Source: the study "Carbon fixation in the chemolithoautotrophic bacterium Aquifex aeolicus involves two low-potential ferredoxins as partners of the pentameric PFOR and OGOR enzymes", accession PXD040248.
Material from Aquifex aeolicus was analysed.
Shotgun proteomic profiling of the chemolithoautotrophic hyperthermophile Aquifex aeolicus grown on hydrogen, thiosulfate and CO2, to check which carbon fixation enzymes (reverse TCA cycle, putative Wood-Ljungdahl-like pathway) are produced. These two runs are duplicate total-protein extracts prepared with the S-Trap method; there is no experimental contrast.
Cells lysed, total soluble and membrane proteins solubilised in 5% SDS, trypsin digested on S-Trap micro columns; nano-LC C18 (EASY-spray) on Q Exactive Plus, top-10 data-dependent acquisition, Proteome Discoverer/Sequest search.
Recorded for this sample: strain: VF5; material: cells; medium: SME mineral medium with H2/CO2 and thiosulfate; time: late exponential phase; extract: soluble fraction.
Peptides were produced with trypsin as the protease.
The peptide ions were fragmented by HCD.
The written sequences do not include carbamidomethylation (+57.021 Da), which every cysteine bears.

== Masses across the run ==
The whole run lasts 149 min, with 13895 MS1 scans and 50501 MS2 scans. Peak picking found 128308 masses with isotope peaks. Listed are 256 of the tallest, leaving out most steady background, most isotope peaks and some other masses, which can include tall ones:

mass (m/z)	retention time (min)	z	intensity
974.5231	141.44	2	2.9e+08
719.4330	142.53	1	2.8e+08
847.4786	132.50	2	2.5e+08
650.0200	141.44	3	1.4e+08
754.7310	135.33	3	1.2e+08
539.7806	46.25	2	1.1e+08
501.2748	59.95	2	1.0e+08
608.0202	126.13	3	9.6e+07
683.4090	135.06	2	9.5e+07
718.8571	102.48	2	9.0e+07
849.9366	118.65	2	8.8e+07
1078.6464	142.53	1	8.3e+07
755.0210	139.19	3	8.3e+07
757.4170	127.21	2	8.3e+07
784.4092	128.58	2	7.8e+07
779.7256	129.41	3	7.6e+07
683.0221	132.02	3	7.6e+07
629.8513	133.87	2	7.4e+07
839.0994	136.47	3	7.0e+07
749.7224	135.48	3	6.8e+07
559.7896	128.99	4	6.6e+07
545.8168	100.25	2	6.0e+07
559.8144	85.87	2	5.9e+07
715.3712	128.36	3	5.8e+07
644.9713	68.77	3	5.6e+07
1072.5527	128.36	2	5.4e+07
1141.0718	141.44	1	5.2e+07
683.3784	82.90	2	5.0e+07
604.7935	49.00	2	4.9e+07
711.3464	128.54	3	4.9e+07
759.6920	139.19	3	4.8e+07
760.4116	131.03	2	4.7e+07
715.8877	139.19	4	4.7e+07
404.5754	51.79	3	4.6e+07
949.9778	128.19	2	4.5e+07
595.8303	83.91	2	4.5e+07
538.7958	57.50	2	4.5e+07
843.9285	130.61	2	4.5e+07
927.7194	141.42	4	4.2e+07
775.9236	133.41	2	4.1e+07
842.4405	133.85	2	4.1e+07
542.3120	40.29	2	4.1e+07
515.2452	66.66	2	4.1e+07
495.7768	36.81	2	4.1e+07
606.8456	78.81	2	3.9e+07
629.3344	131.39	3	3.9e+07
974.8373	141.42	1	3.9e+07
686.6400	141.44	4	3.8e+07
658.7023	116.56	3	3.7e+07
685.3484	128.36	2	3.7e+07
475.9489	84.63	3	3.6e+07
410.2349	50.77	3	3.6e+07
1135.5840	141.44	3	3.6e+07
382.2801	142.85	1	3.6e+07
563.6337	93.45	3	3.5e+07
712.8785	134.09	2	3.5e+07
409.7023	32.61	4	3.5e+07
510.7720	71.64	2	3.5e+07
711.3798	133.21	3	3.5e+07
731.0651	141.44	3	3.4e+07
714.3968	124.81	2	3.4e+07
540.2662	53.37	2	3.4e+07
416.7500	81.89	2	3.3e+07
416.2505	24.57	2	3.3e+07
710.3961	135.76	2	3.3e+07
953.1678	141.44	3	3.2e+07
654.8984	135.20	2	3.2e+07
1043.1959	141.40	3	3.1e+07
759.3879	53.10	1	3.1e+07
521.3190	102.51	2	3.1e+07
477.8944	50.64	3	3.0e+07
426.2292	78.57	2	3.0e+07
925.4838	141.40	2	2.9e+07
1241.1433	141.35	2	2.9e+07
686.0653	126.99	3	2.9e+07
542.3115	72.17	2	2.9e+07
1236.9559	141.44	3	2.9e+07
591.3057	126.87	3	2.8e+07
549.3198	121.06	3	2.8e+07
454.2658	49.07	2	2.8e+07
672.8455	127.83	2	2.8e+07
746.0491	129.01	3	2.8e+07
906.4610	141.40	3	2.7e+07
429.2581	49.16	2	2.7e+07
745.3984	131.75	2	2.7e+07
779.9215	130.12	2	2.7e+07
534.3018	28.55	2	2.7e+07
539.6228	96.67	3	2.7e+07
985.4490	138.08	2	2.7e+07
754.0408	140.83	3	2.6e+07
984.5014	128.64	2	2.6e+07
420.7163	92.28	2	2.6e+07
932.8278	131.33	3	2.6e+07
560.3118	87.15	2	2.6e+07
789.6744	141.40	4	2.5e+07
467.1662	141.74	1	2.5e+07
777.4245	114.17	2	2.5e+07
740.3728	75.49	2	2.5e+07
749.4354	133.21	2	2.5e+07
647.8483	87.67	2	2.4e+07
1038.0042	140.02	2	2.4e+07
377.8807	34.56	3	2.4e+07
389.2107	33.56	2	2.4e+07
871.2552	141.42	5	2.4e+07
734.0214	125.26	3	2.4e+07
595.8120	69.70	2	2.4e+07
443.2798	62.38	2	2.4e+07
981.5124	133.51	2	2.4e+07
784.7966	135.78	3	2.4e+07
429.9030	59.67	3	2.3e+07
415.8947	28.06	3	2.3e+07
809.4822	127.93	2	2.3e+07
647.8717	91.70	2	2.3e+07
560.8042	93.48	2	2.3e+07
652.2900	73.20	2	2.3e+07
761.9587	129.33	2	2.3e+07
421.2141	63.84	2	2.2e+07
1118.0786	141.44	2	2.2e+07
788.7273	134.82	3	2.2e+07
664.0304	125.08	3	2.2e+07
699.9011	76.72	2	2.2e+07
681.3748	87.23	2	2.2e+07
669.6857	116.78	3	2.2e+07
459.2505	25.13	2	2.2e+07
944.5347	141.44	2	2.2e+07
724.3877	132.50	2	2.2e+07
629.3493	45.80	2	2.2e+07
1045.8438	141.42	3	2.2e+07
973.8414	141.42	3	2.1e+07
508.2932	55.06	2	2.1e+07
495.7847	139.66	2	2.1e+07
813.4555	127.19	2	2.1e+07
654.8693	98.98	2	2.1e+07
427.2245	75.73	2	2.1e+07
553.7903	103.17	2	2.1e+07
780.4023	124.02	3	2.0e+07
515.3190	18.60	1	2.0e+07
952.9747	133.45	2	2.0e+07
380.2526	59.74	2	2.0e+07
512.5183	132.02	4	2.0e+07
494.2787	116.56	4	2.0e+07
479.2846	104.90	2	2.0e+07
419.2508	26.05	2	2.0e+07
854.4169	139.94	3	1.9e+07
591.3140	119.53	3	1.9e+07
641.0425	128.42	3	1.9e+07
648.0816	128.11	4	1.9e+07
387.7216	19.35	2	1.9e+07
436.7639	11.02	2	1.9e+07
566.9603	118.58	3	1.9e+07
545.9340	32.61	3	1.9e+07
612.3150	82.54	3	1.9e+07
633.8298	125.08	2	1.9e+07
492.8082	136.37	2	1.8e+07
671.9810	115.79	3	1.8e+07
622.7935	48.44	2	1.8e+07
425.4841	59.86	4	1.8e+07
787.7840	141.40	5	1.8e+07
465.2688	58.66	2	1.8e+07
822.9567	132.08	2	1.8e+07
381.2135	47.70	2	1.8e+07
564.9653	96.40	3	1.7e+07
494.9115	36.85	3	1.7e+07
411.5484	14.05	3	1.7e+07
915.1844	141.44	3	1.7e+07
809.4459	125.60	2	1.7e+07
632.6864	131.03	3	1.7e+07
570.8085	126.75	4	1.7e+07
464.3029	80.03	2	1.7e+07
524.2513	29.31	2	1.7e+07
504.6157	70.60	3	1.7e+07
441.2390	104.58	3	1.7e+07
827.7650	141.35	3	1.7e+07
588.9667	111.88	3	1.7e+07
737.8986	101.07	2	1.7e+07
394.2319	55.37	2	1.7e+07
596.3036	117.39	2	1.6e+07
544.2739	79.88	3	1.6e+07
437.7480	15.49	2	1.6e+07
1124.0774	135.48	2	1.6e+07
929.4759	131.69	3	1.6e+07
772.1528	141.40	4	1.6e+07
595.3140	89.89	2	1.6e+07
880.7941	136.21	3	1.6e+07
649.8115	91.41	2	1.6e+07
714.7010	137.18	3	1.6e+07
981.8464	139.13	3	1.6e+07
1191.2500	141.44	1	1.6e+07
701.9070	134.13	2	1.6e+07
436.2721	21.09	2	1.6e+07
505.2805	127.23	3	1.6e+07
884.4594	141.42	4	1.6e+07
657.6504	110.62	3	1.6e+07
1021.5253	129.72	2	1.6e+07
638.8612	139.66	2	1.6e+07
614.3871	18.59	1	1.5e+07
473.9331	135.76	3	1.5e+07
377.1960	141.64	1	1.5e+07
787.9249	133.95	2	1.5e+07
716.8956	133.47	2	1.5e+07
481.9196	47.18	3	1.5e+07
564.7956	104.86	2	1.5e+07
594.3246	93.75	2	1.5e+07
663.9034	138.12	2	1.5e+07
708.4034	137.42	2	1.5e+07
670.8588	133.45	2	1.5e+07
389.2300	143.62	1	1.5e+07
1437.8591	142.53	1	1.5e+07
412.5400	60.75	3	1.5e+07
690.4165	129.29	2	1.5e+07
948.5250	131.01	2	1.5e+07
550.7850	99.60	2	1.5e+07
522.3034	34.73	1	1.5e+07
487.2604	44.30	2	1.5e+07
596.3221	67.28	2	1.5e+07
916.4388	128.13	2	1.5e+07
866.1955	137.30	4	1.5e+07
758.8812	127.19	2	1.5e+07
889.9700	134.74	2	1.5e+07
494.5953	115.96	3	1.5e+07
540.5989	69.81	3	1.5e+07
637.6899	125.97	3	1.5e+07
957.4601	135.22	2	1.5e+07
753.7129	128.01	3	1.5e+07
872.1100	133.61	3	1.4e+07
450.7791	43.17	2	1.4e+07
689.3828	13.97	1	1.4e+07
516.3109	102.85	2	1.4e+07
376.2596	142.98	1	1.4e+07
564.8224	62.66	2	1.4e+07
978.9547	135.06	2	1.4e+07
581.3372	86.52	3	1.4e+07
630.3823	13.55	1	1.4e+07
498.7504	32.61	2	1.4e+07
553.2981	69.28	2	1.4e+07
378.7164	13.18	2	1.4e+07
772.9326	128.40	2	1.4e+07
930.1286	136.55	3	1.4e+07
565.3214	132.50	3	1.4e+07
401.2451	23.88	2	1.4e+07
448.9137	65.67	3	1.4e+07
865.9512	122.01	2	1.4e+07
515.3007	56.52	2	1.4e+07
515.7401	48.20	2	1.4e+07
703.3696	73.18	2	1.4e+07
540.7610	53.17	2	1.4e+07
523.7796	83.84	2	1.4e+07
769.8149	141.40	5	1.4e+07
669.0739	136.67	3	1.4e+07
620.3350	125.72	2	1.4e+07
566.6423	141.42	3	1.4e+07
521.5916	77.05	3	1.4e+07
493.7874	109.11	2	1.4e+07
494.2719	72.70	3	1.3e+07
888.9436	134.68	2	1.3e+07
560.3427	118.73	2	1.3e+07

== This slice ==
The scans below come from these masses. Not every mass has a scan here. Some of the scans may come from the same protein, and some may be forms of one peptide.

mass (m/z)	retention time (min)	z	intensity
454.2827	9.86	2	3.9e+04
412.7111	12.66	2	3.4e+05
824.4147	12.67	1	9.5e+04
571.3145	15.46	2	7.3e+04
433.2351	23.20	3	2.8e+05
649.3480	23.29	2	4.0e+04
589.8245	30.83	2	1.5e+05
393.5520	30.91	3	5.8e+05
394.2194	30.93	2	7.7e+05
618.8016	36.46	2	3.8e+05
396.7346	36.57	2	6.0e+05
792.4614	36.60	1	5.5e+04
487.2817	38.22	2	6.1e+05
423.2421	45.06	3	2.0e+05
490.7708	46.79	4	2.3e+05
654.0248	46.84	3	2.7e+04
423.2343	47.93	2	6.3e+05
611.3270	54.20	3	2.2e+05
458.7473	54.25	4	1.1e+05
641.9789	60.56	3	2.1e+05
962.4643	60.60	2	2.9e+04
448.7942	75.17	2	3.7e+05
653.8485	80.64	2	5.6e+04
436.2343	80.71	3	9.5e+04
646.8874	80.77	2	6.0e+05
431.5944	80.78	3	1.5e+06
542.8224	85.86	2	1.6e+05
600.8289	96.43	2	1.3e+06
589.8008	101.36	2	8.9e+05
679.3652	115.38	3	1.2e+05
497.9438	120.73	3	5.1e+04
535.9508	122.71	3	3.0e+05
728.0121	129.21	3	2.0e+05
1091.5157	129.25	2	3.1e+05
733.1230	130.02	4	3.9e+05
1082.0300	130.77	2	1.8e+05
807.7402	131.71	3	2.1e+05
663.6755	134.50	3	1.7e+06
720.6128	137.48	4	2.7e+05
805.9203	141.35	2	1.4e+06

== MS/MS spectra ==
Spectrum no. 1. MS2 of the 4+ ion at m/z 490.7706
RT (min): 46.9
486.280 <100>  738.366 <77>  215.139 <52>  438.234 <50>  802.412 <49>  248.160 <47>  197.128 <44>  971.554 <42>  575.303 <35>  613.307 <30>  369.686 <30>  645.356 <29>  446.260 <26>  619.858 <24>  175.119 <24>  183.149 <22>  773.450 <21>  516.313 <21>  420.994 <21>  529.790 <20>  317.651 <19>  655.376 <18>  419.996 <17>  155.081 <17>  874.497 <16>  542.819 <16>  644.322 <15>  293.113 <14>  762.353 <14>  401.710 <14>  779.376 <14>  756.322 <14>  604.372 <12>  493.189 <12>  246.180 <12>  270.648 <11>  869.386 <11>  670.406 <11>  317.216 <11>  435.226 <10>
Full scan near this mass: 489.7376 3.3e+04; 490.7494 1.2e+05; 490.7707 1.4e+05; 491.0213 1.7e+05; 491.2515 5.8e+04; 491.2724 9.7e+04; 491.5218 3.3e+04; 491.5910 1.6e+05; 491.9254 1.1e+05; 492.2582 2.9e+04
Plausible peptides:
  KHQEQAGPLPTKEEIVR (prob. 0.99)
Source protein: DUF505 domain-containing protein (aq_752, O66955)
Fragment ions: 175.12 y1, 317.65 b5-NH3++, 486.28 y8++, 516.31 y4, 542.82 y9++, 619.86 y11++, 645.36 y5, 655.38 y12++, 762.35 b7-NH3, 773.45 y6, 779.38 b7, 874.50 y7, 971.55 y8

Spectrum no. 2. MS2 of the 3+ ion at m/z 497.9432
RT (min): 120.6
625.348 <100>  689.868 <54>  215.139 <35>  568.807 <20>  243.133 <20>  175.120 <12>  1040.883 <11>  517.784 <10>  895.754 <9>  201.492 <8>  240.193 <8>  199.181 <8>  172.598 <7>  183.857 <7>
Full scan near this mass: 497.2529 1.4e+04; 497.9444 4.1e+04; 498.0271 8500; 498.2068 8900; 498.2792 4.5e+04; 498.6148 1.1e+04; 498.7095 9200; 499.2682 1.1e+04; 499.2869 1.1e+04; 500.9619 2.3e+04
Plausible peptides:
  LEISRELAEYIR (prob. 0.90)
Source protein: DUF505 domain-containing protein (aq_752, O66955)
Fragment ions: 175.12 y1, 215.14 a2, 243.13 b2, 568.81 y9++, 625.35 y10++, 689.87 y11++

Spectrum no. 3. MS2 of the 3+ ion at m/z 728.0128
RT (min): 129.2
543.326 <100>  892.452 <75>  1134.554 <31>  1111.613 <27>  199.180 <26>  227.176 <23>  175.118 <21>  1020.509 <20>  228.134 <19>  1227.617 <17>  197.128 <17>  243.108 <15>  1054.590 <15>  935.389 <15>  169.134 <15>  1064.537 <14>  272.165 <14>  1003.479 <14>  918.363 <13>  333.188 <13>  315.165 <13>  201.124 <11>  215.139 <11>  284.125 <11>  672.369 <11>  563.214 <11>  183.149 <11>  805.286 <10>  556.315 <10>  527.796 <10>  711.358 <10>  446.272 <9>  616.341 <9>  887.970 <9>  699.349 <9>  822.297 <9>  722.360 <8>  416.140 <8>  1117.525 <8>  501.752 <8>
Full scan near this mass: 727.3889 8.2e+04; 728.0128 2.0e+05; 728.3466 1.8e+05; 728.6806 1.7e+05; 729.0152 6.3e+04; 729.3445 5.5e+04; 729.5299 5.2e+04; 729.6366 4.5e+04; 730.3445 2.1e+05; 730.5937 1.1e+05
Plausible peptides:
  FDDNACVLLNQYGEPLGTR (prob. 0.99)
Source protein: Large ribosomal subunit protein uL14 (rplN, O67570)
Fragment ions: 175.12 y1, 199.18 int(LL-CO), 227.18 int(LL), 228.13 int(LN), 243.11 int(NQ), 272.17 y5++, 284.13 int(GEP), 333.19 y3, 416.14 int(DDNA), 446.27 y4, 501.75 y9-H2O++, 543.33 y5, 563.21 b5, 672.37 y6, 805.29 b7-NH3, 892.45 y8, 918.36 b8-NH3, 935.39 b8, 1003.48 y9-NH3, 1020.51 y9, 1117.53 y10-NH3, 1134.55 y10

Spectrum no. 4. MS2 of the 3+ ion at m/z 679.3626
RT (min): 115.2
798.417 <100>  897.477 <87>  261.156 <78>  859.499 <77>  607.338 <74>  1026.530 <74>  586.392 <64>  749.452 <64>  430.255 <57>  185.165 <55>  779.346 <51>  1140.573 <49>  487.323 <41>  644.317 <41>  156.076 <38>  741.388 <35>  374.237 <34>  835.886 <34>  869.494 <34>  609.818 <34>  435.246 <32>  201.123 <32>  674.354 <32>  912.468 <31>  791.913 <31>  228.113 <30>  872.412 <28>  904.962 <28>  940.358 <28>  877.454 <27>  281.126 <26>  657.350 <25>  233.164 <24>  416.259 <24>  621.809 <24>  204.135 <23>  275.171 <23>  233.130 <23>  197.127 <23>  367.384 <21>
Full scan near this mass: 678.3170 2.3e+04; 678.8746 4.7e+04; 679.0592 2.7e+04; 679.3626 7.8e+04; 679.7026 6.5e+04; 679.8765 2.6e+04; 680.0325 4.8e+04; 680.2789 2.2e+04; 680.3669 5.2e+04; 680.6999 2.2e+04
Plausible peptides:
  VINREEGVENFYVIINK (prob. 0.99)
Source protein: Septum site-determining protein MinD (minD1, O67267)
Fragment ions: 185.17 a2, 261.16 y2, 374.24 y3, 487.32 y4, 586.39 y5, 644.32 b11++, 741.39 b6, 749.45 y6, 798.42 b7, 897.48 b8, 912.47 y15++, 1026.53 b9, 1140.57 b10

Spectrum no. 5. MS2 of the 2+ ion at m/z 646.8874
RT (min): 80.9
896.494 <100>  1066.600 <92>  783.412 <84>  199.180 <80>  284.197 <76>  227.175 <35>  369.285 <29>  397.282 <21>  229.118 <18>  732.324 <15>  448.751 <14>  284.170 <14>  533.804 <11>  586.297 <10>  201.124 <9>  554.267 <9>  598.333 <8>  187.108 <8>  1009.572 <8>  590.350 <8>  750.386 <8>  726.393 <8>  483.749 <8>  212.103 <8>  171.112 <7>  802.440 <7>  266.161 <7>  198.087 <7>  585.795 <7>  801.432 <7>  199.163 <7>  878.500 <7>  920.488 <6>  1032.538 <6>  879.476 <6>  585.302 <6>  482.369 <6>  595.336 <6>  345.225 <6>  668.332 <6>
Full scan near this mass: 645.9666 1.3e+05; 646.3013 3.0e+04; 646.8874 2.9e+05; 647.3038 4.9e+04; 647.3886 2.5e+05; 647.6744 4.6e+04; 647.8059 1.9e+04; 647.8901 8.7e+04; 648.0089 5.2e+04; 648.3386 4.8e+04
Plausible peptides:
  LIGILGQNSLHK (prob. 0.99)
Source protein: DUF505 domain-containing protein (aq_752, O66955)
Fragment ions: 171.11 int(IG), 199.18 a2, 201.12 int(SL), 227.18 b2, 266.16 y2-H2O, 284.17 y2, 284.20 b3, 369.29 a4, 397.28 b4, 448.75 y8++, 533.80 y10++, 590.35 y11++, 598.33 y5, 726.39 y6, 783.41 y7, 896.49 y8, 1009.57 y9, 1066.60 y10

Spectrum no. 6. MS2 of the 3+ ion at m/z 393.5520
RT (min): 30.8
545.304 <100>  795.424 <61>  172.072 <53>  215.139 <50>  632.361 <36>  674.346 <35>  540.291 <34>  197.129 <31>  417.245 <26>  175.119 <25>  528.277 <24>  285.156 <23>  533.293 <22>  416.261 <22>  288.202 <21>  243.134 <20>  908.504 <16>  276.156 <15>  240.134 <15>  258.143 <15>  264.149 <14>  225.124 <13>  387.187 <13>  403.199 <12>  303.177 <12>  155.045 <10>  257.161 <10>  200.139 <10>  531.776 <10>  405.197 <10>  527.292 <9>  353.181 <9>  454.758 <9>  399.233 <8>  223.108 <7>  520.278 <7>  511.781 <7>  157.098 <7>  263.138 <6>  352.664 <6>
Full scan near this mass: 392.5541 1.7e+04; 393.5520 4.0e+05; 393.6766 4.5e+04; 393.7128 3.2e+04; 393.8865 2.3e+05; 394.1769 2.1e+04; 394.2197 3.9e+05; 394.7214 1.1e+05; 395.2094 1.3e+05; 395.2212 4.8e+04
Plausible peptides:
  VGNLYVKEEK (prob. 0.99)
Source protein: DUF505 domain-containing protein (aq_752, O66955)
Fragment ions: 157.10 b2, 258.14 y2-H2O, 276.16 y2, 285.16 int(GNL), 387.19 y3-H2O, 405.20 y3, 454.76 y7++, 511.78 y8++, 520.28 int(YVKE), 531.78 y9-NH3++, 533.29 y4, 540.29 y9++, 632.36 y5, 795.42 y6, 908.50 y7

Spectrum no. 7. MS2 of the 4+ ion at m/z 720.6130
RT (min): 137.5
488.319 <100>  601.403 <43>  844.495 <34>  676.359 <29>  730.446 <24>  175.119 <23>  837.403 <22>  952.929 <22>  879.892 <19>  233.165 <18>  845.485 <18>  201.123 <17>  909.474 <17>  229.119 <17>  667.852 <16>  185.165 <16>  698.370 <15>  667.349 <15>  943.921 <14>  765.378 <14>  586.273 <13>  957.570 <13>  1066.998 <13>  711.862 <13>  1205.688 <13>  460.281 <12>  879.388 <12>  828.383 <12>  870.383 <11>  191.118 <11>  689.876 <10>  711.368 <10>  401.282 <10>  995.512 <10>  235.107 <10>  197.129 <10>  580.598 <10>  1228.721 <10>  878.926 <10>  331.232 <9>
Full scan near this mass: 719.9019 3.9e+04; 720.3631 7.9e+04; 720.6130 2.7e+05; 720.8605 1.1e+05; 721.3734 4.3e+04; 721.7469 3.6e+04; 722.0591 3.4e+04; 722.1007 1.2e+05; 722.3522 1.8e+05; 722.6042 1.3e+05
Plausible peptides:
  QFEEVEKMTGLDHETFLNELSLLR as its M+1 isotope (prob. 0.90)
Source protein: DUF505 domain-containing protein (aq_752, O66955)
Fragment ions: 175.12 y1, 201.12 int(LS), 229.12 int(EV), 401.28 y3, 488.32 y4, 601.40 y5, 730.45 y6, 844.50 y7, 879.39 b15-NH3++, 879.89 b15-NH3++ iso1, 952.93 b16-NH3++, 957.57 y8, 1205.69 y10

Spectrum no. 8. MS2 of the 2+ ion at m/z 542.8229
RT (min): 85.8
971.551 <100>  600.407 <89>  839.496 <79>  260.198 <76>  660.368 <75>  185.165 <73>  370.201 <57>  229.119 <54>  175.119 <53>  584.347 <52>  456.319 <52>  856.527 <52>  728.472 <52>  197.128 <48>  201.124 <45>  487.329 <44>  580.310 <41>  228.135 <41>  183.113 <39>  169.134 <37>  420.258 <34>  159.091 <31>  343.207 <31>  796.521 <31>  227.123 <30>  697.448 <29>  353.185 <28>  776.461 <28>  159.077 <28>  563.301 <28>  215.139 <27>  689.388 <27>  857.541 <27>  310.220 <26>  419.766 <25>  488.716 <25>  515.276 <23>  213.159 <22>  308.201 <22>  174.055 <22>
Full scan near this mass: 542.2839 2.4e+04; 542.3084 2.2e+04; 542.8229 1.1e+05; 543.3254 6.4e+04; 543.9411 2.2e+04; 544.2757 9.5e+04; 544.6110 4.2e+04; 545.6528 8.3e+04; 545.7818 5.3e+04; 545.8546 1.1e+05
Plausible peptides:
  LDQQLNLLK (prob. 0.99)
Source protein: Septum site-determining protein MinD (minD1, O67267)
Fragment ions: 201.12 a2, 229.12 b2, 260.20 y2, 420.26 y7-NH3++, 487.33 y4, 580.31 b5-H2O, 600.41 y5, 728.47 y6, 839.50 y7-NH3, 856.53 y7, 971.55 y8

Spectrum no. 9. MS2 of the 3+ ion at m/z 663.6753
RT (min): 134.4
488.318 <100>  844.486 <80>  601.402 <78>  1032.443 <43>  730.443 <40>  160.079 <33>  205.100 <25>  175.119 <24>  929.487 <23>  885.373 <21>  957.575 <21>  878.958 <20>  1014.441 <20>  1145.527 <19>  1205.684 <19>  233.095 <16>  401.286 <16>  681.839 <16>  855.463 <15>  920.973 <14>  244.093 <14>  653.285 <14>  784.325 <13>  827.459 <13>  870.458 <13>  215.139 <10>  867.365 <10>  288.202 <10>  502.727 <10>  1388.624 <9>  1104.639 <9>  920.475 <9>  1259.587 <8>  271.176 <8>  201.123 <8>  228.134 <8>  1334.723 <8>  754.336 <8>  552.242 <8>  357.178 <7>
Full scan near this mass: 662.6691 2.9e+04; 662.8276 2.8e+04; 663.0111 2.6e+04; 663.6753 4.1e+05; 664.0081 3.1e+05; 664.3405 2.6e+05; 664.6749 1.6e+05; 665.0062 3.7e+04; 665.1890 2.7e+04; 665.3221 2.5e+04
Plausible peptides:
  MTGLDHETFLNELSLLR (prob. 0.99)
Source protein: DUF505 domain-containing protein (aq_752, O66955)
Fragment ions: 175.12 y1, 201.12 int(LS), 205.10 a2, 228.13 int(LN), 233.10 b2, 244.09 int(NE), 271.18 y2-NH3, 288.20 y2, 357.18 int(LNE), 401.29 y3, 488.32 y4, 601.40 y5, 730.44 y6, 784.33 b7, 827.46 y7-NH3, 844.49 y7, 867.37 b8-H2O, 878.96 y15++, 885.37 b8, 920.48 y16-H2O++, 920.97 y16-NH3++, 929.49 y16++, 957.58 y8, 1014.44 b9-H2O, 1032.44 b9, 1104.64 y9, 1145.53 b10, 1205.68 y10, 1334.72 y11, 1388.62 b12

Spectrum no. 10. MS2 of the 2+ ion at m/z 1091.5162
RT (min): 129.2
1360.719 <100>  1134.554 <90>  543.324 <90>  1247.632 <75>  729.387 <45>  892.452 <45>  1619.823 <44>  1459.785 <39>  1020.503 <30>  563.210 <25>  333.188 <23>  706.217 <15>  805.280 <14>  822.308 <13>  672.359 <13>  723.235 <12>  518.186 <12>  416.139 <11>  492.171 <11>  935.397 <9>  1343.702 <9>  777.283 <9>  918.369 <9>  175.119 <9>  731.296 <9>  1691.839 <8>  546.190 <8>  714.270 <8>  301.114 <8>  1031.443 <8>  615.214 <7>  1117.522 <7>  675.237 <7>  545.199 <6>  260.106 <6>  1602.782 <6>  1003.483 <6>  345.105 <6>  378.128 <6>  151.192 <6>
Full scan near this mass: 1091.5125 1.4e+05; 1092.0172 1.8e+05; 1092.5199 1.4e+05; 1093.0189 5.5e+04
Same neutral mass as scan 3, in a different charge state and at about the same time. Shared peaks include scan 3's b8, y1, y3, y5, y6, y8, y9 and y10.
Plausible peptides:
  FDDNACVLLNQYGEPLGTR (prob. 0.99)
Source protein: Large ribosomal subunit protein uL14 (rplN, O67570)
Fragment ions: 175.12 y1, 260.11 int(CV), 301.11 int(DNA), 333.19 y3, 345.11 int(DDN), 378.13 b3, 416.14 int(DDNA), 492.17 b4, 543.32 y5, 545.20 b5-H2O, 546.19 b5-NH3, 563.21 b5, 672.36 y6, 706.22 b6-NH3, 723.24 b6, 729.39 y7, 805.28 b7-NH3, 822.31 b7, 892.45 y8, 918.37 b8-NH3, 935.40 b8, 1003.48 y9-NH3, 1020.50 y9, 1031.44 b9-NH3, 1117.52 y10-NH3, 1134.55 y10, 1247.63 y11, 1343.70 y12-NH3, 1360.72 y12, 1459.79 y13, 1602.78 y14-NH3, 1619.82 y14

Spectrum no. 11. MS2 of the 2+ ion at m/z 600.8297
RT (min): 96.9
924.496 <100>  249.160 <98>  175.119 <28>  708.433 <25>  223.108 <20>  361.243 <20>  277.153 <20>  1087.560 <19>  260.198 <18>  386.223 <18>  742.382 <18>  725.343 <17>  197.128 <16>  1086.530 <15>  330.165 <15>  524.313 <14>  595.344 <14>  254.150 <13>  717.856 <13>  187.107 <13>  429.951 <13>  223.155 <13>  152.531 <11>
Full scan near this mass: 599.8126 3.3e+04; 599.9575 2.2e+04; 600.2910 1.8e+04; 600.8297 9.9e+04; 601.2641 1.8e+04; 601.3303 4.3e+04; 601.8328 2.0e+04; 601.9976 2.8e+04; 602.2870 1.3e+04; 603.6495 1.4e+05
Plausible peptides:
  LYSELAYTIK (prob. 0.99)
Source protein: DUF505 domain-containing protein (aq_752, O66955)
Fragment ions: 249.16 a2, 260.20 y2, 277.15 b2, 330.17 int(SEL), 361.24 y3, 524.31 y4, 595.34 y5, 708.43 y6, 924.50 y8, 1087.56 y9

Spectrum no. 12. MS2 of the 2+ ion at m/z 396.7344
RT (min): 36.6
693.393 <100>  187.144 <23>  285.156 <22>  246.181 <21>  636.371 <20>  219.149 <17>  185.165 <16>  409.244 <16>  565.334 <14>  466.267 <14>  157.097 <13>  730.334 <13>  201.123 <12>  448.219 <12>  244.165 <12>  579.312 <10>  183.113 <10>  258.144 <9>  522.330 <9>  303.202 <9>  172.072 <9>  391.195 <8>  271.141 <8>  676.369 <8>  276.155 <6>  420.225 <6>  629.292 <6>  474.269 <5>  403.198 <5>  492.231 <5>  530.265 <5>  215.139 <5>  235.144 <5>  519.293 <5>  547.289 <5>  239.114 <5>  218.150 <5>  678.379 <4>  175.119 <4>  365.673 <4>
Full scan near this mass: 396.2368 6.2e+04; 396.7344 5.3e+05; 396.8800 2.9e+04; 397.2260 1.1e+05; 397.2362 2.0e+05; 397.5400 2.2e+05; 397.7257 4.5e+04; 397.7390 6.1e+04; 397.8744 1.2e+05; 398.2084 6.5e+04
Relative to scan 6, this peptide measures about 386.18 Da lighter. Recurring here: scan 6's b2. Shifted by that mass: that scan's y5 to 246.18 (y2 here), y6 to 409.24 (y3 here), y7 to 522.33 (y4 here).
Plausible peptides:
  VGNLYVK (prob. 0.99)
Source protein: DUF505 domain-containing protein (aq_752, O66955)
Fragment ions: 157.10 b2, 172.07 int(GN), 246.18 y2, 271.14 b3, 285.16 int(GNL), 391.20 int(NLY), 409.24 y3, 448.22 int(GNLY), 519.29 a5, 522.33 y4, 530.27 b5-NH3, 547.29 b5, 636.37 y5, 676.37 y6-NH3, 693.39 y6

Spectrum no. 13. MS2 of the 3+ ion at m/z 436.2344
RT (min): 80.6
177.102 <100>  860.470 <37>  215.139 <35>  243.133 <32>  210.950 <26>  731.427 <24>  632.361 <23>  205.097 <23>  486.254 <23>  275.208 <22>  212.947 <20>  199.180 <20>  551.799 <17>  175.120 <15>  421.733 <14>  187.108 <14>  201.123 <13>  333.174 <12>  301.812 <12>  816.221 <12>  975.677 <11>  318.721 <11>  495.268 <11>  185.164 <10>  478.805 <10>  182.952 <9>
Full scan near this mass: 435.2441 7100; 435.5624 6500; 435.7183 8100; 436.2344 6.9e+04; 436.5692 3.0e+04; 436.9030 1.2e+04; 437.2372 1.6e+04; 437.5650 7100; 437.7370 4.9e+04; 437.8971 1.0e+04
Plausible peptides:
  GFLEEVEVEKK (prob. 0.99)
Source protein: DUF505 domain-containing protein (aq_752, O66955)
Fragment ions: 177.10 a2, 205.10 b2, 215.14 int(LE-CO), 243.13 int(LE), 275.21 y2, 421.73 y7-H2O++, 486.25 y8-H2O++, 495.27 y8++, 551.80 y9++, 632.36 y5, 731.43 y6, 860.47 y7

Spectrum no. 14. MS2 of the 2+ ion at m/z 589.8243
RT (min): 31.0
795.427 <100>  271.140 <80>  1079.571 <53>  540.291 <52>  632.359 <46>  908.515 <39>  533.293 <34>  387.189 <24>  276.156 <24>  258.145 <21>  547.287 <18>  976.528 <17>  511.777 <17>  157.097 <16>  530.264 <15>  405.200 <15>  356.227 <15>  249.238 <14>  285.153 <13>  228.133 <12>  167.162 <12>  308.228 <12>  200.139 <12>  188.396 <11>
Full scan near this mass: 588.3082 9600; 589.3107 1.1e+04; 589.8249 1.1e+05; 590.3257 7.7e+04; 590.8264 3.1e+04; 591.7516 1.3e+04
Same neutral mass as scan 6, in a different charge state and at about the same time. The peaks in common include scan 6's y2, y3, y4, y5, y6, y7, y8++ and y9++.
Plausible peptides:
  VGNLYVKEEK (prob. 0.99)
Source protein: DUF505 domain-containing protein (aq_752, O66955)
Fragment ions: 157.10 b2, 200.14 int(NL-CO), 228.13 int(NL), 258.15 y2-H2O, 271.14 b3, 276.16 y2, 387.19 y3-H2O, 405.20 y3, 511.78 y8++, 530.26 b5-NH3, 533.29 y4, 540.29 y9++, 547.29 b5, 632.36 y5, 795.43 y6, 908.52 y7, 1079.57 y9

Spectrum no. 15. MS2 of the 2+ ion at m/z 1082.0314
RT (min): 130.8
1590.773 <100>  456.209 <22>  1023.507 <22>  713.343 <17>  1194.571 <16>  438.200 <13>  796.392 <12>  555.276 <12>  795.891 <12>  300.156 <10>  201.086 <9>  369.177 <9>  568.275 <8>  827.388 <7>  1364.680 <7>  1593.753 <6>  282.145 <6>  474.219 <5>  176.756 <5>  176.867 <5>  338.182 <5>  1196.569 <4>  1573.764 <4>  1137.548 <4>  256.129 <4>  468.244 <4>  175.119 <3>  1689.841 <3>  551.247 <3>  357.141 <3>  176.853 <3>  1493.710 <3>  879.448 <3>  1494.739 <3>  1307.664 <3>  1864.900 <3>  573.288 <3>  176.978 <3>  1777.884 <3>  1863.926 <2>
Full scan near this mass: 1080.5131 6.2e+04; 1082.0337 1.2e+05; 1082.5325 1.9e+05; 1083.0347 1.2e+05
Plausible peptides:
  EAVSSVPEGLGNPVNPFMYR (prob. 0.99)
Source protein: DUF505 domain-containing protein (aq_752, O66955)
Fragment ions: 175.12 y1, 201.09 b2, 282.15 b3-H2O, 300.16 b3, 338.18 y2, 369.18 b4-H2O, 456.21 b5-H2O, 474.22 b5, 555.28 b6-H2O, 568.28 int(PEGLGN), 573.29 b6, 713.34 y5, 795.89 y14++, 796.39 y14++ iso1, 827.39 y6, 1023.51 y8, 1137.55 y9, 1194.57 y10, 1307.66 y11, 1364.68 y12, 1493.71 y13, 1590.77 y14, 1689.84 y15

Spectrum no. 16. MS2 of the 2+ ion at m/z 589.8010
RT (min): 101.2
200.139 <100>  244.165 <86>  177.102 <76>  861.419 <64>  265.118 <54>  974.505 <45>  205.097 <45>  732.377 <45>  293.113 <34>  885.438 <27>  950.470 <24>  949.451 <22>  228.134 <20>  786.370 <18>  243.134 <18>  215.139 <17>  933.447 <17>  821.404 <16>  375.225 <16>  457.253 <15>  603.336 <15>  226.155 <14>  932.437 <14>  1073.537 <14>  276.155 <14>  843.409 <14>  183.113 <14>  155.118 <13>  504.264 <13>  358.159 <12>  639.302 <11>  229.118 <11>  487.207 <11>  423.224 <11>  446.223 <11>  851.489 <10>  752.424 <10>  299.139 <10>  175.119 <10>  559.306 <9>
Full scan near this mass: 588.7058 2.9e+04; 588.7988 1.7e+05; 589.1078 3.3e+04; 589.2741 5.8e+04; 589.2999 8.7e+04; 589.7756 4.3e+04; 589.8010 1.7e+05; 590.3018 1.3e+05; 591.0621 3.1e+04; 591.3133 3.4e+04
Compared with scan 13, the neutral mass is about 128.09 Da lighter. Shared peaks include scan 13's b2. Shifted by that mass: that scan's y5 to 504.26 (y4 here), y6 to 603.34 (y5 here), y7 to 732.38 (y6 here).
Plausible peptides:
  GFLEEVEVEK (prob. 0.99)
Source protein: DUF505 domain-containing protein (aq_752, O66955)
Fragment ions: 177.10 a2, 205.10 b2, 276.16 y2, 358.16 int(EEV), 375.23 y3, 487.21 int(EEVE), 504.26 y4, 603.34 y5, 732.38 y6, 786.37 b7-H2O, 843.41 y7-H2O, 861.42 y7, 885.44 b8-H2O, 974.51 y8

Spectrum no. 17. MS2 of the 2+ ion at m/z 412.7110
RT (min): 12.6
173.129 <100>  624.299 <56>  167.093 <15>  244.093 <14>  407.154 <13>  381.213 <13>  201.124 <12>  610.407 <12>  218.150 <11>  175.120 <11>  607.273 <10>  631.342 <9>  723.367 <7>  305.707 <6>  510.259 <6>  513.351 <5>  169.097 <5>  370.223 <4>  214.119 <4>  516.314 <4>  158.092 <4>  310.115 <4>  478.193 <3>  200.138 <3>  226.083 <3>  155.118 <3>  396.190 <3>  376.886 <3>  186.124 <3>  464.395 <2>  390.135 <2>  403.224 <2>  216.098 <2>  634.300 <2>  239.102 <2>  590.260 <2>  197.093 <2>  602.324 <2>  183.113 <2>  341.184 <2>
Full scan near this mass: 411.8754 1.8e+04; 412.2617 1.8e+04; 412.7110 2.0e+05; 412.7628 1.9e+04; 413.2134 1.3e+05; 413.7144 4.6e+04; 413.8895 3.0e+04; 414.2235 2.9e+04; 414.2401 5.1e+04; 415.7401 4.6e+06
Plausible peptides:
  TVNEYAK (prob. 0.99)
Source protein: DUF505 domain-containing protein (aq_752, O66955)
Fragment ions: 173.13 a2, 183.11 b2-H2O, 186.12 int(VN-CO), 200.14 y2-H2O, 201.12 b2, 214.12 int(VN), 216.10 int(NE-CO), 218.15 y2, 226.08 int(NE-H2O), 244.09 int(NE), 381.21 y3, 407.15 int(NEY), 478.19 int(NEYA), 510.26 y4, 607.27 b5, 624.30 y5, 723.37 y6

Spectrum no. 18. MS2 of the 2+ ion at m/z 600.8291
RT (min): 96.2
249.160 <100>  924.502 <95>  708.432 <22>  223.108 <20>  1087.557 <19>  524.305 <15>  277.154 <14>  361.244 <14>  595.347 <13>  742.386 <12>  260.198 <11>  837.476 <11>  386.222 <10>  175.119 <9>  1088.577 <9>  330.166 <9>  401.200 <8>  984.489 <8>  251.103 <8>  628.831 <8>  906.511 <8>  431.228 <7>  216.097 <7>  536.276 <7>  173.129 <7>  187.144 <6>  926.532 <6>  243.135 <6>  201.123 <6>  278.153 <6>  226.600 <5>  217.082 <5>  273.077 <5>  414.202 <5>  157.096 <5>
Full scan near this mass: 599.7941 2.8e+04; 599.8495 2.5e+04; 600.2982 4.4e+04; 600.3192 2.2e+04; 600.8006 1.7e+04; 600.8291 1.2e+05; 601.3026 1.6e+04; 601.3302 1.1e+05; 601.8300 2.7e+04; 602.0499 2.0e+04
Same precursor as scan 11. Shared peaks include that scan's b2, y2, y3, y4, y5, y6, y8 and y9.
Plausible peptides:
  LYSELAYTIK (prob. 0.99)
Source protein: DUF505 domain-containing protein (aq_752, O66955)
Fragment ions: 217.08 int(SE), 223.11 int(YS-CO), 243.14 int(EL), 249.16 a2, 251.10 int(YS), 260.20 y2, 277.15 b2, 330.17 int(SEL), 361.24 y3, 401.20 int(SELA), 524.31 y4, 595.35 y5, 708.43 y6, 837.48 y7, 924.50 y8, 1087.56 y9

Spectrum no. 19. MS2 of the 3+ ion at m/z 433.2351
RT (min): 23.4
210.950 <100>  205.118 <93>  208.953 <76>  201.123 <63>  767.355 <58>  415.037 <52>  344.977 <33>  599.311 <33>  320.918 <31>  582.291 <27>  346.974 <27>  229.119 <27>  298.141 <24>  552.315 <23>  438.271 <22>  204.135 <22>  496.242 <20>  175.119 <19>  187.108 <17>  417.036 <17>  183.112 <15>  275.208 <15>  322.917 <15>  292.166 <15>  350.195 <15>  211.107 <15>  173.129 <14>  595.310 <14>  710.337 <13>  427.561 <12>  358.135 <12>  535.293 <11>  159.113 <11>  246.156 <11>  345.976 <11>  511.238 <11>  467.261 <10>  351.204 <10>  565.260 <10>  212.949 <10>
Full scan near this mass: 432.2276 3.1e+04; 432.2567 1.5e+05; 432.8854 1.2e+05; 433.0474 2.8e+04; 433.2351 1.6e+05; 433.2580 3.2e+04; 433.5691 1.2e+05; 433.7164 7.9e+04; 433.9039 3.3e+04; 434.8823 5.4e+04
Plausible peptides:
  KINQDFNYKK (prob. 0.90)
Source protein: DUF505 domain-containing protein (aq_752, O66955)
Fragment ions: 275.21 y2, 350.20 y5++, 427.56 prec-NH3+++, 438.27 y3, 467.26 b4-NH3, 535.29 y4-NH3, 552.32 y4, 582.29 b5-NH3, 599.31 b5

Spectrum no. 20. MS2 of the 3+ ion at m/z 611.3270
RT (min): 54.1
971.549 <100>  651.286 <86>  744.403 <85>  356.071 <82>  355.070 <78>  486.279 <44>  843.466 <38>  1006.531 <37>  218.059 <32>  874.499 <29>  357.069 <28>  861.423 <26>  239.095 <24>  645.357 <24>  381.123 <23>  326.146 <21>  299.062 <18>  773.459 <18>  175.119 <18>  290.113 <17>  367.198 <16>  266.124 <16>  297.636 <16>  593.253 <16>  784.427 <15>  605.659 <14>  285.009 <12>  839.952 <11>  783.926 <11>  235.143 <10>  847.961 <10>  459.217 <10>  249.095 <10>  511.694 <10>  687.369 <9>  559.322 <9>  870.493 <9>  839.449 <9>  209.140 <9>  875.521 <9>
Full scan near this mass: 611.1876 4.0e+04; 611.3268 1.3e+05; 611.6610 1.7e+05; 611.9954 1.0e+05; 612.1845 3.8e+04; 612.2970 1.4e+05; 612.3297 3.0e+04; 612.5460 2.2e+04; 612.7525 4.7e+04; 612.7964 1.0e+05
Against scan 1, the neutral mass is about 128.09 Da lighter. Recurring here: scan 1's y1, y5, y6, y7, y8 and y8++. Shifted by that mass: scan 1's b7 to 651.29 (b6 here).
Plausible peptides:
  HQEQAGPLPTKEEIVR (prob. 0.99)
Source protein: DUF505 domain-containing protein (aq_752, O66955)
Fragment ions: 175.12 y1, 249.10 b2-NH3, 266.12 b2, 297.64 b5++, 326.15 b6++, 486.28 y8++, 645.36 y5, 651.29 b6, 773.46 y6, 783.93 y14++, 784.43 y14++ iso1, 839.45 y15-NH3++, 839.95 y15-NH3++ iso1, 847.96 y15++, 861.42 b8, 874.50 y7, 971.55 y8
Another precursor seems to contribute: GCYVGQEAIAR, 2+, precursor 612.30. Ions: 218.06 b2, 381.12 b3, 559.32 y5, 744.40 y7, 843.47 y8, 1006.53 y9

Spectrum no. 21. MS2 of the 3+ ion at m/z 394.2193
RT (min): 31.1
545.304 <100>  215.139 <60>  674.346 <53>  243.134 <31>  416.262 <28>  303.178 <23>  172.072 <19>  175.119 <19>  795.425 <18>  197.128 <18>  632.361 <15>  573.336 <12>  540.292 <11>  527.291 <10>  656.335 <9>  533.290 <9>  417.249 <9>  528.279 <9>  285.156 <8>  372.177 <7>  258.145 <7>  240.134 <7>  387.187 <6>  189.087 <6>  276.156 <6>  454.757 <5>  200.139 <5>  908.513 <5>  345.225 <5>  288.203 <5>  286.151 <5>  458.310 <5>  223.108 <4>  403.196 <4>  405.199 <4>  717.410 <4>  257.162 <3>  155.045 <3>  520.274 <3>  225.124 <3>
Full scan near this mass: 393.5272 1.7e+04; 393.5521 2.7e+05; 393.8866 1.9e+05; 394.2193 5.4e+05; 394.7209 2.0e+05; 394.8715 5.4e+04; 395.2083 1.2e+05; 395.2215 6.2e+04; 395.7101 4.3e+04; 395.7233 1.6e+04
Plausible peptides:
  VGNLYVKEEK as its M+2 isotope (prob. 0.99)
Source protein: DUF505 domain-containing protein (aq_752, O66955)
Fragment ions: 258.15 y2-H2O, 276.16 y2, 387.19 y3-H2O, 405.20 y3, 454.76 y7++, 533.29 y4, 540.29 y9++, 632.36 y5, 795.43 y6, 908.51 y7

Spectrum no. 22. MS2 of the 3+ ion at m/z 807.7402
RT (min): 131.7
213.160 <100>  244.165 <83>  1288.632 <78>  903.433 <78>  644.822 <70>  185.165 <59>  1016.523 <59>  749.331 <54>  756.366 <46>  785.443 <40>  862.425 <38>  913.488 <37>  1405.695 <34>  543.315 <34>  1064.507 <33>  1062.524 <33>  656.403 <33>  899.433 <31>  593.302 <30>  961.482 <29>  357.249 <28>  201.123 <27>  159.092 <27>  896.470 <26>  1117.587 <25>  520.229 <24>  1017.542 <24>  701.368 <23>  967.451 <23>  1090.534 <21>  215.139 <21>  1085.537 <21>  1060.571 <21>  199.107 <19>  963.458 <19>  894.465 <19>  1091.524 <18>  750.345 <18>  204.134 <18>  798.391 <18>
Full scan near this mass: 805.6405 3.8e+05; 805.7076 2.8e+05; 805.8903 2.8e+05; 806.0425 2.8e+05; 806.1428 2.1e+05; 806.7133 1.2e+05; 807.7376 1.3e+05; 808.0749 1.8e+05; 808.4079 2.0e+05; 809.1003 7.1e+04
Plausible peptides:
  VNEHLYFISGGSGFQELADLPK (prob. 0.99)
Source protein: Septum site-determining protein MinD (minD1, O67267)
Fragment ions: 201.12 int(IS), 244.17 y2, 357.25 y3, 543.32 y5, 593.30 b5, 656.40 y6, 756.37 b6, 785.44 y7, 896.47 y8-NH3, 903.43 b7, 913.49 y8, 1016.52 b8, 1060.57 y9, 1085.54 b9-H2O, 1117.59 y10, 1405.70 y14

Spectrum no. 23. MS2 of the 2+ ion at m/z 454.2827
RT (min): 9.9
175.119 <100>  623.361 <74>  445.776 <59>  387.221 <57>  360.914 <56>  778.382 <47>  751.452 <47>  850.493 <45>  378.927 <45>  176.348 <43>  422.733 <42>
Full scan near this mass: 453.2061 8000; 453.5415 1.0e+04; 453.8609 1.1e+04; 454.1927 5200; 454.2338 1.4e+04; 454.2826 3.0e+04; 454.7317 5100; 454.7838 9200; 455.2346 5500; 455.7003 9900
Plausible peptides:
  RKPHLTR (prob. 0.98)
Source protein: DUF505 domain-containing protein (aq_752, O66955)
Fragment ions: 175.12 y1, 445.78 prec-NH3++, 623.36 y5, 751.45 y6

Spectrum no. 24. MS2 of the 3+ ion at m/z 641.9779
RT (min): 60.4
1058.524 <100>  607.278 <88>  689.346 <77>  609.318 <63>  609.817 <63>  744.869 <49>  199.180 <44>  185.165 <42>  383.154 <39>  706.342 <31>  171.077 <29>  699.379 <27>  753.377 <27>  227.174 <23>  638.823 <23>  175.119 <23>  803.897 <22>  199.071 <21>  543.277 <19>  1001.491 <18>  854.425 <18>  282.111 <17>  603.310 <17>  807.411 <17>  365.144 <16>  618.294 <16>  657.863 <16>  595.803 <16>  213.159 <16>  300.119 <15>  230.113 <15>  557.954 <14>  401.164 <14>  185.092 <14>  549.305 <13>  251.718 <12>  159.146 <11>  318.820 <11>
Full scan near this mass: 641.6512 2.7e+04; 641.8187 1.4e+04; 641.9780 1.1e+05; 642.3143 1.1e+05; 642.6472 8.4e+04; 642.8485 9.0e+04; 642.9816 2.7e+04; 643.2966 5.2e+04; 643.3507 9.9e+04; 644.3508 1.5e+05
Plausible peptides:
  ESTTQTAEELKVPSM(ox)EK (prob. 0.99)
Source protein: Uncharacterized protein aq_1201 (aq_1201, O67257)
Fragment ions: 199.07 b2-H2O, 300.12 b3-H2O, 401.16 b4-H2O, 543.28 y5-CH4SO, 603.31 y10++, 607.28 y5, 638.82 y11++, 689.35 y12++, 706.34 y6, 744.87 y13-NH3++, 753.38 y13++, 803.90 y14++, 854.43 y15++

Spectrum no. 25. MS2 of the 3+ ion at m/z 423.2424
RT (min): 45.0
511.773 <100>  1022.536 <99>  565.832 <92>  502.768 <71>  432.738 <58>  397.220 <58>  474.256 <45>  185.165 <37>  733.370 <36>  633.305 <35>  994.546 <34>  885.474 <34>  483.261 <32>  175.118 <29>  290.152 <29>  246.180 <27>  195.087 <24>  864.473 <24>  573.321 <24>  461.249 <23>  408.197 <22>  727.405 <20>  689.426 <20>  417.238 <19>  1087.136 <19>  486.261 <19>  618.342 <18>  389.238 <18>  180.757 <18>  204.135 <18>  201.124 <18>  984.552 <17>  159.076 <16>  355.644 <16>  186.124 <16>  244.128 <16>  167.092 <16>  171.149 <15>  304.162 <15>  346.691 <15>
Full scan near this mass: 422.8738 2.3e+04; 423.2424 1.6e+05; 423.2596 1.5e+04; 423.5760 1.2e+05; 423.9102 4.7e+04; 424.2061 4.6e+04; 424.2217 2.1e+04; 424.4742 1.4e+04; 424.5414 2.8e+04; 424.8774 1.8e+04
Plausible peptides:
  HGIRDITATGVK (prob. 0.99)
Source protein: DUF505 domain-containing protein (aq_752, O66955)
Fragment ions: 159.08 int(TG), 167.09 a2, 195.09 b2, 246.18 y2, 290.15 b5++, 346.69 b6++, 397.22 b7++, 417.24 prec-H2O+++, 432.74 b8++, 474.26 b9-H2O++, 483.26 b9++, 502.77 b10-H2O++, 511.77 b10++, 565.83 y11++, 689.43 y7, 864.47 b8, 994.55 a10, 1022.54 b10

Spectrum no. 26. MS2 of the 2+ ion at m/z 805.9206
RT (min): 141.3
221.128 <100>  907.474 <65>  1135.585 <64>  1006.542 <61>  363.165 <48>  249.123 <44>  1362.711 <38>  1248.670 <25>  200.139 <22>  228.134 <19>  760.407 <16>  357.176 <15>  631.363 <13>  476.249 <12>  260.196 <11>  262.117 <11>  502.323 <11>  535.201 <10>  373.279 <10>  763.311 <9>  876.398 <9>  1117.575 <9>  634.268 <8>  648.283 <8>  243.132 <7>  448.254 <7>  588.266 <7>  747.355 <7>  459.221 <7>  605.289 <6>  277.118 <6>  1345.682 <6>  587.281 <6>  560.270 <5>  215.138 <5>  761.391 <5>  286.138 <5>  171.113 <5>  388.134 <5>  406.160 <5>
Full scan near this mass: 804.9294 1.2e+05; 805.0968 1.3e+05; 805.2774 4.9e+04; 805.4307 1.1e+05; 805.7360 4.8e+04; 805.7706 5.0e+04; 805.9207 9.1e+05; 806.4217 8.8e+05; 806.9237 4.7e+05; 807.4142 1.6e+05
Plausible peptides:
  TFNLEVFEEEILK (prob. 0.99)
Source protein: DUF505 domain-containing protein (aq_752, O66955)
Fragment ions: 200.14 int(NL-CO), 215.14 int(LE-CO), 221.13 a2, 228.13 int(NL), 243.13 int(LE), 249.12 b2, 260.20 y2, 262.12 int(FN), 277.12 int(FE), 357.18 int(NLE), 363.17 b3, 373.28 y3, 388.13 int(EEE), 406.16 int(FEE), 448.25 a4, 459.22 b4-NH3, 476.25 b4, 502.32 y4, 535.20 int(FEEE), 587.28 b5-H2O, 588.27 b5-NH3, 605.29 b5, 631.36 y5, 760.41 y6, 907.47 y7, 1006.54 y8, 1117.58 y9-H2O, 1135.59 y9, 1248.67 y10, 1345.68 y11-NH3, 1362.71 y11

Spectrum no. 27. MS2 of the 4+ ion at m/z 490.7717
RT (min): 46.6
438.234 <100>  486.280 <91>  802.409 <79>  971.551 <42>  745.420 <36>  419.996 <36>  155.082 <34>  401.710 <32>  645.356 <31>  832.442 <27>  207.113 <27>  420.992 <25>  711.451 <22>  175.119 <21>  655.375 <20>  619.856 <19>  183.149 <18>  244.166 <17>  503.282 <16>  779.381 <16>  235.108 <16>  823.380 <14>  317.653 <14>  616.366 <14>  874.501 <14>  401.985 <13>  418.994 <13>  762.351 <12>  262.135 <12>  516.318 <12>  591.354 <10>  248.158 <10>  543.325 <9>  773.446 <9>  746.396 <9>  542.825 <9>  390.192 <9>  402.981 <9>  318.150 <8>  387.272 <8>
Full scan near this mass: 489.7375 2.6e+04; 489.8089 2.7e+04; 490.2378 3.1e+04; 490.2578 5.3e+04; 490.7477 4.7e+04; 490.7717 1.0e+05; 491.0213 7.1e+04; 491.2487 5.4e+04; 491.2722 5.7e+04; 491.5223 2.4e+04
The same precursor as scan 1 and at about the same time. Shared peaks include scan 1's y5, y6, y7, y8, y8++, y9++, y11++ and y12++.
Plausible peptides:
  KHQEQAGPLPTKEEIVR (prob. 0.99)
Source protein: DUF505 domain-containing protein (aq_752, O66955)
Fragment ions: 175.12 y1, 262.14 b4++, 317.65 b5-NH3++, 387.27 y3, 390.19 b7++, 486.28 y8++, 516.32 y4, 542.83 y9++, 543.33 y9++ iso1, 591.35 y10++, 619.86 y11++, 645.36 y5, 655.38 y12++, 762.35 b7-NH3, 773.45 y6, 779.38 b7, 874.50 y7, 971.55 y8

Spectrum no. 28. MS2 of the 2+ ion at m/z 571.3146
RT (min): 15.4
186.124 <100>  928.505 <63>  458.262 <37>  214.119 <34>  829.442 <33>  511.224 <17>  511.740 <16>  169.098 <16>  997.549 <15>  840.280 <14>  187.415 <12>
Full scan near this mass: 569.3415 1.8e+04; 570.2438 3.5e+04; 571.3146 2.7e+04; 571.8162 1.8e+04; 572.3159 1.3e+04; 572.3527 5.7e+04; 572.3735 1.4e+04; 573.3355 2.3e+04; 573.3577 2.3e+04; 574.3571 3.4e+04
Plausible peptides:
  NVVDQKPVDK (prob. 0.90)
Source protein: Septum site-determining protein MinD (minD1, O67267)
Fragment ions: 186.12 a2, 214.12 b2, 458.26 y4, 829.44 y7, 928.51 y8

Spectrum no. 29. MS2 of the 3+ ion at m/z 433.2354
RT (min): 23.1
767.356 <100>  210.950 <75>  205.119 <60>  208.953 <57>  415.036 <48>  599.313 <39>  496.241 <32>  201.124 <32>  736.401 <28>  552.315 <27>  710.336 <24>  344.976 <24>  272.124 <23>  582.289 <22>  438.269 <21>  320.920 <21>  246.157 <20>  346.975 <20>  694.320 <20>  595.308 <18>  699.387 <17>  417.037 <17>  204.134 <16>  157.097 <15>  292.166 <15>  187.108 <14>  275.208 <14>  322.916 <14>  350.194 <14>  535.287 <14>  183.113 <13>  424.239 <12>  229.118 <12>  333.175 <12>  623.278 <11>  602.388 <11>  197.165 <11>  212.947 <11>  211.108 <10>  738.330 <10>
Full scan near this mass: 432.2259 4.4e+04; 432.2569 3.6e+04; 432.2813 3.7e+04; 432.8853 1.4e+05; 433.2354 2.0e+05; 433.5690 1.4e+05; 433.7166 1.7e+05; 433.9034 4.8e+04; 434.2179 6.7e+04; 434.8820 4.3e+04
Same precursor as scan 19 and at about the same time. Shared peaks include that scan's b5, y2, y3, y4 and y5++.
Plausible peptides:
  KINQDFNYKK (prob. 0.90)
Source protein: DUF505 domain-containing protein (aq_752, O66955)
Fragment ions: 275.21 y2, 350.19 y5++, 438.27 y3, 535.29 y4-NH3, 552.32 y4, 582.29 b5-NH3, 599.31 b5, 699.39 y5

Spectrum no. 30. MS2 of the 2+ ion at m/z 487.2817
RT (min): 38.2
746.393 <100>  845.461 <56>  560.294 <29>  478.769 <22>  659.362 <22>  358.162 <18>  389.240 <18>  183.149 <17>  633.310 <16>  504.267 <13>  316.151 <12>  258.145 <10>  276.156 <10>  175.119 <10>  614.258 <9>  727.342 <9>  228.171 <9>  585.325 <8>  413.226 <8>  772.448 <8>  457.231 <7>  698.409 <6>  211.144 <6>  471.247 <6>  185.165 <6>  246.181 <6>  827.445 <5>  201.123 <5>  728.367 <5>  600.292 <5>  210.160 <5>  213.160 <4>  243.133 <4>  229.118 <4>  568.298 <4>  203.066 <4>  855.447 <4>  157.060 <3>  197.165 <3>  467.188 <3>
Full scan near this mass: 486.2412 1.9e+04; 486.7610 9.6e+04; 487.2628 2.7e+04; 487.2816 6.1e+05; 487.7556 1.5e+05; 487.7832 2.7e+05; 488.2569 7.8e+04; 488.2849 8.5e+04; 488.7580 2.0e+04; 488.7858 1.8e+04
Plausible peptides:
  KVLEDLEK (prob. 0.99)
Source protein: DUF505 domain-containing protein (aq_752, O66955)
Fragment ions: 185.17 int(VL-CO), 201.12 int(DL-CO), 210.16 b2-H2O, 211.14 b2-NH3, 213.16 int(VL), 228.17 b2, 229.12 int(DL), 243.13 int(LE), 258.15 y2-H2O, 276.16 y2, 358.16 int(LED), 389.24 y3, 457.23 int(VLED), 471.25 int(LEDL), 478.77 prec-NH3++, 504.27 y4, 568.30 b5-NH3, 585.33 b5, 633.31 y5, 698.41 b6, 746.39 y6, 827.45 b7, 845.46 y7
Another precursor seems to contribute: SDIVFTHR, 2+, precursor 487.76. Ions: 175.12 y1, 203.07 b2, 316.15 b3, 413.23 y3, 560.29 y4, 659.36 y5, 772.45 y6

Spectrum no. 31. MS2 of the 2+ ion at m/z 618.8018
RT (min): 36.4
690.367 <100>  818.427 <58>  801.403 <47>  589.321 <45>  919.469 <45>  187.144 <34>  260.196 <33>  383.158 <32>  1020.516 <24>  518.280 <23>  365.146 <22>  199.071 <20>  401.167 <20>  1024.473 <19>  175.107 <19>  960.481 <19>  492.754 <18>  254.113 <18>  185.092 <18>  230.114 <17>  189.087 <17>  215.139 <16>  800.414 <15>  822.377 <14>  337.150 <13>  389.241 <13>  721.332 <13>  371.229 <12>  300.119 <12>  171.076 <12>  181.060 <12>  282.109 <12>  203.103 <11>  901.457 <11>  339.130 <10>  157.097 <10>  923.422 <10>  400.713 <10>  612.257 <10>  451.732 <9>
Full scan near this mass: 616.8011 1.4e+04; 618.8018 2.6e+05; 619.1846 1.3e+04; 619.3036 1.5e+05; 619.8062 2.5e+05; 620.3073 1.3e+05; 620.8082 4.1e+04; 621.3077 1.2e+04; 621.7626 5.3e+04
Plausible peptides:
  ESTTQTAEELK (prob. 0.99)
Source protein: Uncharacterized protein aq_1201 (aq_1201, O67257)
Fragment ions: 175.11 int(TT-CO), 185.09 int(TT-H2O), 189.09 a2, 199.07 b2-H2O, 203.10 int(TT), 230.11 int(TQ), 260.20 y2, 300.12 b3-H2O, 371.23 y3-H2O, 389.24 y3, 400.71 y7-H2O++, 401.17 b4-H2O, 451.73 y8-NH3++, 518.28 y4, 589.32 y5, 690.37 y6, 800.41 y7-H2O, 801.40 y7-NH3, 818.43 y7, 901.46 y8-H2O, 919.47 y8, 1020.52 y9

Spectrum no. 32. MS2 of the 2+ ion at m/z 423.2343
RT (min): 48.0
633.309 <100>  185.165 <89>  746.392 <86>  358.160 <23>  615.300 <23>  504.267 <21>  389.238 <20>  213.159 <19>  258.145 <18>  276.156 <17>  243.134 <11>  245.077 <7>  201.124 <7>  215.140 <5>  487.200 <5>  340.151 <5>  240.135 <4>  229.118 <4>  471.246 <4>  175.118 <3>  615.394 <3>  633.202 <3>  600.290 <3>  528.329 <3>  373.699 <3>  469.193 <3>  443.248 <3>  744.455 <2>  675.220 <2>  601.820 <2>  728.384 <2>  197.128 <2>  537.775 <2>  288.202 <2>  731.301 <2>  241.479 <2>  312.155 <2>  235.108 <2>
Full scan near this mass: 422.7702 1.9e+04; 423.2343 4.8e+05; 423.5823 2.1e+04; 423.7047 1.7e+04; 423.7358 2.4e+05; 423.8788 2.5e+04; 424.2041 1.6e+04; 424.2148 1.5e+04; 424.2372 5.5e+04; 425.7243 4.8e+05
Relative to scan 30, this peptide measures about 128.09 Da lighter. The peaks in common include scan 30's y2, y3, y4, y5 and y6.
Plausible peptides:
  VLEDLEK (prob. 0.65)
  VIEDIEK (prob. 0.25)
Mass alone cannot separate the I and L versions.
Source protein: DUF505 domain-containing protein (aq_752, O66955)
Fragment ions for the first candidate: 185.17 a2, 201.12 int(DL-CO), 213.16 b2, 215.14 int(LE-CO), 229.12 int(DL), 243.13 int(LE), 245.08 int(ED), 258.15 y2-H2O, 276.16 y2, 340.15 int(LED-H2O), 358.16 int(LED), 373.70 y6++, 389.24 y3, 471.25 int(LEDL), 487.20 int(EDLE), 504.27 y4, 615.30 y5-H2O, 633.31 y5, 728.38 y6-H2O, 746.39 y6

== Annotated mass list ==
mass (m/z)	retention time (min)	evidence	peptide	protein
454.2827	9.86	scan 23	RKPHLTR	DUF505 domain-containing protein (O66955)
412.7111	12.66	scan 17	TVNEYAK	DUF505 domain-containing protein (O66955)
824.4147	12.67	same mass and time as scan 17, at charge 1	TVNEYAK	DUF505 domain-containing protein (O66955)
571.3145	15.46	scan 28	NVVDQKPVDK	minD1
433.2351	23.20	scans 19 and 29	KINQDFNYKK	DUF505 domain-containing protein (O66955)
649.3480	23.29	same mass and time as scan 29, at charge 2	KINQDFNYKK	DUF505 domain-containing protein (O66955)
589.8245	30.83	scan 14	VGNLYVKEEK	DUF505 domain-containing protein (O66955)
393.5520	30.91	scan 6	VGNLYVKEEK	DUF505 domain-containing protein (O66955)
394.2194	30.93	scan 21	VGNLYVKEEK as its M+2 isotope	DUF505 domain-containing protein (O66955)
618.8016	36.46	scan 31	ESTTQTAEELK	aq_1201
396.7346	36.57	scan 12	VGNLYVK	DUF505 domain-containing protein (O66955)
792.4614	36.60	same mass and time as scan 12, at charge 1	VGNLYVK	DUF505 domain-containing protein (O66955)
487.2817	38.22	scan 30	KVLEDLEK	DUF505 domain-containing protein (O66955)
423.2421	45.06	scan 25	HGIRDITATGVK	DUF505 domain-containing protein (O66955)
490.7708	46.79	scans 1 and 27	KHQEQAGPLPTKEEIVR	DUF505 domain-containing protein (O66955)
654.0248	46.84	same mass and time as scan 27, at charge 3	KHQEQAGPLPTKEEIVR	DUF505 domain-containing protein (O66955)
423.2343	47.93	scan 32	VLEDLEK (I or L uncertain)	DUF505 domain-containing protein (O66955)
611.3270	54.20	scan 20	HQEQAGPLPTKEEIVR	DUF505 domain-containing protein (O66955)
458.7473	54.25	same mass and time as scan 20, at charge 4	HQEQAGPLPTKEEIVR	DUF505 domain-containing protein (O66955)
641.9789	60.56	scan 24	ESTTQTAEELKVPSM(ox)EK	aq_1201
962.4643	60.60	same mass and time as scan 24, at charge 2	ESTTQTAEELKVPSM(ox)EK	aq_1201
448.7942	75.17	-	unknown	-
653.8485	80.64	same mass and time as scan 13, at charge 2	GFLEEVEVEKK	DUF505 domain-containing protein (O66955)
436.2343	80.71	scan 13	GFLEEVEVEKK	DUF505 domain-containing protein (O66955)
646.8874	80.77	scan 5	LIGILGQNSLHK	DUF505 domain-containing protein (O66955)
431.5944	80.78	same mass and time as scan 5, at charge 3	LIGILGQNSLHK	DUF505 domain-containing protein (O66955)
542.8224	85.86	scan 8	LDQQLNLLK	minD1
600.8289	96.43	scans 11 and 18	LYSELAYTIK	DUF505 domain-containing protein (O66955)
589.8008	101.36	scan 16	GFLEEVEVEK	DUF505 domain-containing protein (O66955)
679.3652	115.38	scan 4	VINREEGVENFYVIINK	minD1
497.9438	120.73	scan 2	LEISRELAEYIR	DUF505 domain-containing protein (O66955)
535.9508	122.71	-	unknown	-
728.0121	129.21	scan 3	FDDNACVLLNQYGEPLGTR	rplN
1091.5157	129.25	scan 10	FDDNACVLLNQYGEPLGTR	rplN
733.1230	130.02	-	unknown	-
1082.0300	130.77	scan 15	EAVSSVPEGLGNPVNPFMYR	DUF505 domain-containing protein (O66955)
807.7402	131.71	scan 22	VNEHLYFISGGSGFQELADLPK	minD1
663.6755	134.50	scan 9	MTGLDHETFLNELSLLR	DUF505 domain-containing protein (O66955)
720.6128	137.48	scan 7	QFEEVEKMTGLDHETFLNELSLLR as its M+1 isotope	DUF505 domain-containing protein (O66955)
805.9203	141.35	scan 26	TFNLEVFEEEILK	DUF505 domain-containing protein (O66955)

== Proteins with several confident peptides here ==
- Scans 1, 2, 5, 6, 7, 9, 11, 12, 13, 14, 15, 16, 17, 18, 19, 20, 21, 23, 25, 26, 27, 29, 30 and 32: 19 peptides of DUF505 domain-containing protein (aq_752, O66955). These scans cover residues 119-129, 134-140, 153-164, 289-301, 309-325, 345-354, 423-442, 479-495, 558-577, 585-594 and 601-636 of its 656 residues.
- Scans 4, 8, 22 and 28: 4 peptides of Septum site-determining protein MinD (minD1, O67267). These scans cover residues 5-13, 95-116, 179-195 and 236-245 of its 278 residues.
- Scans 24 and 31: 2 peptides of Uncharacterized protein aq_1201 (aq_1201, O67257). These scans cover residues 25-41 of its 112 residues.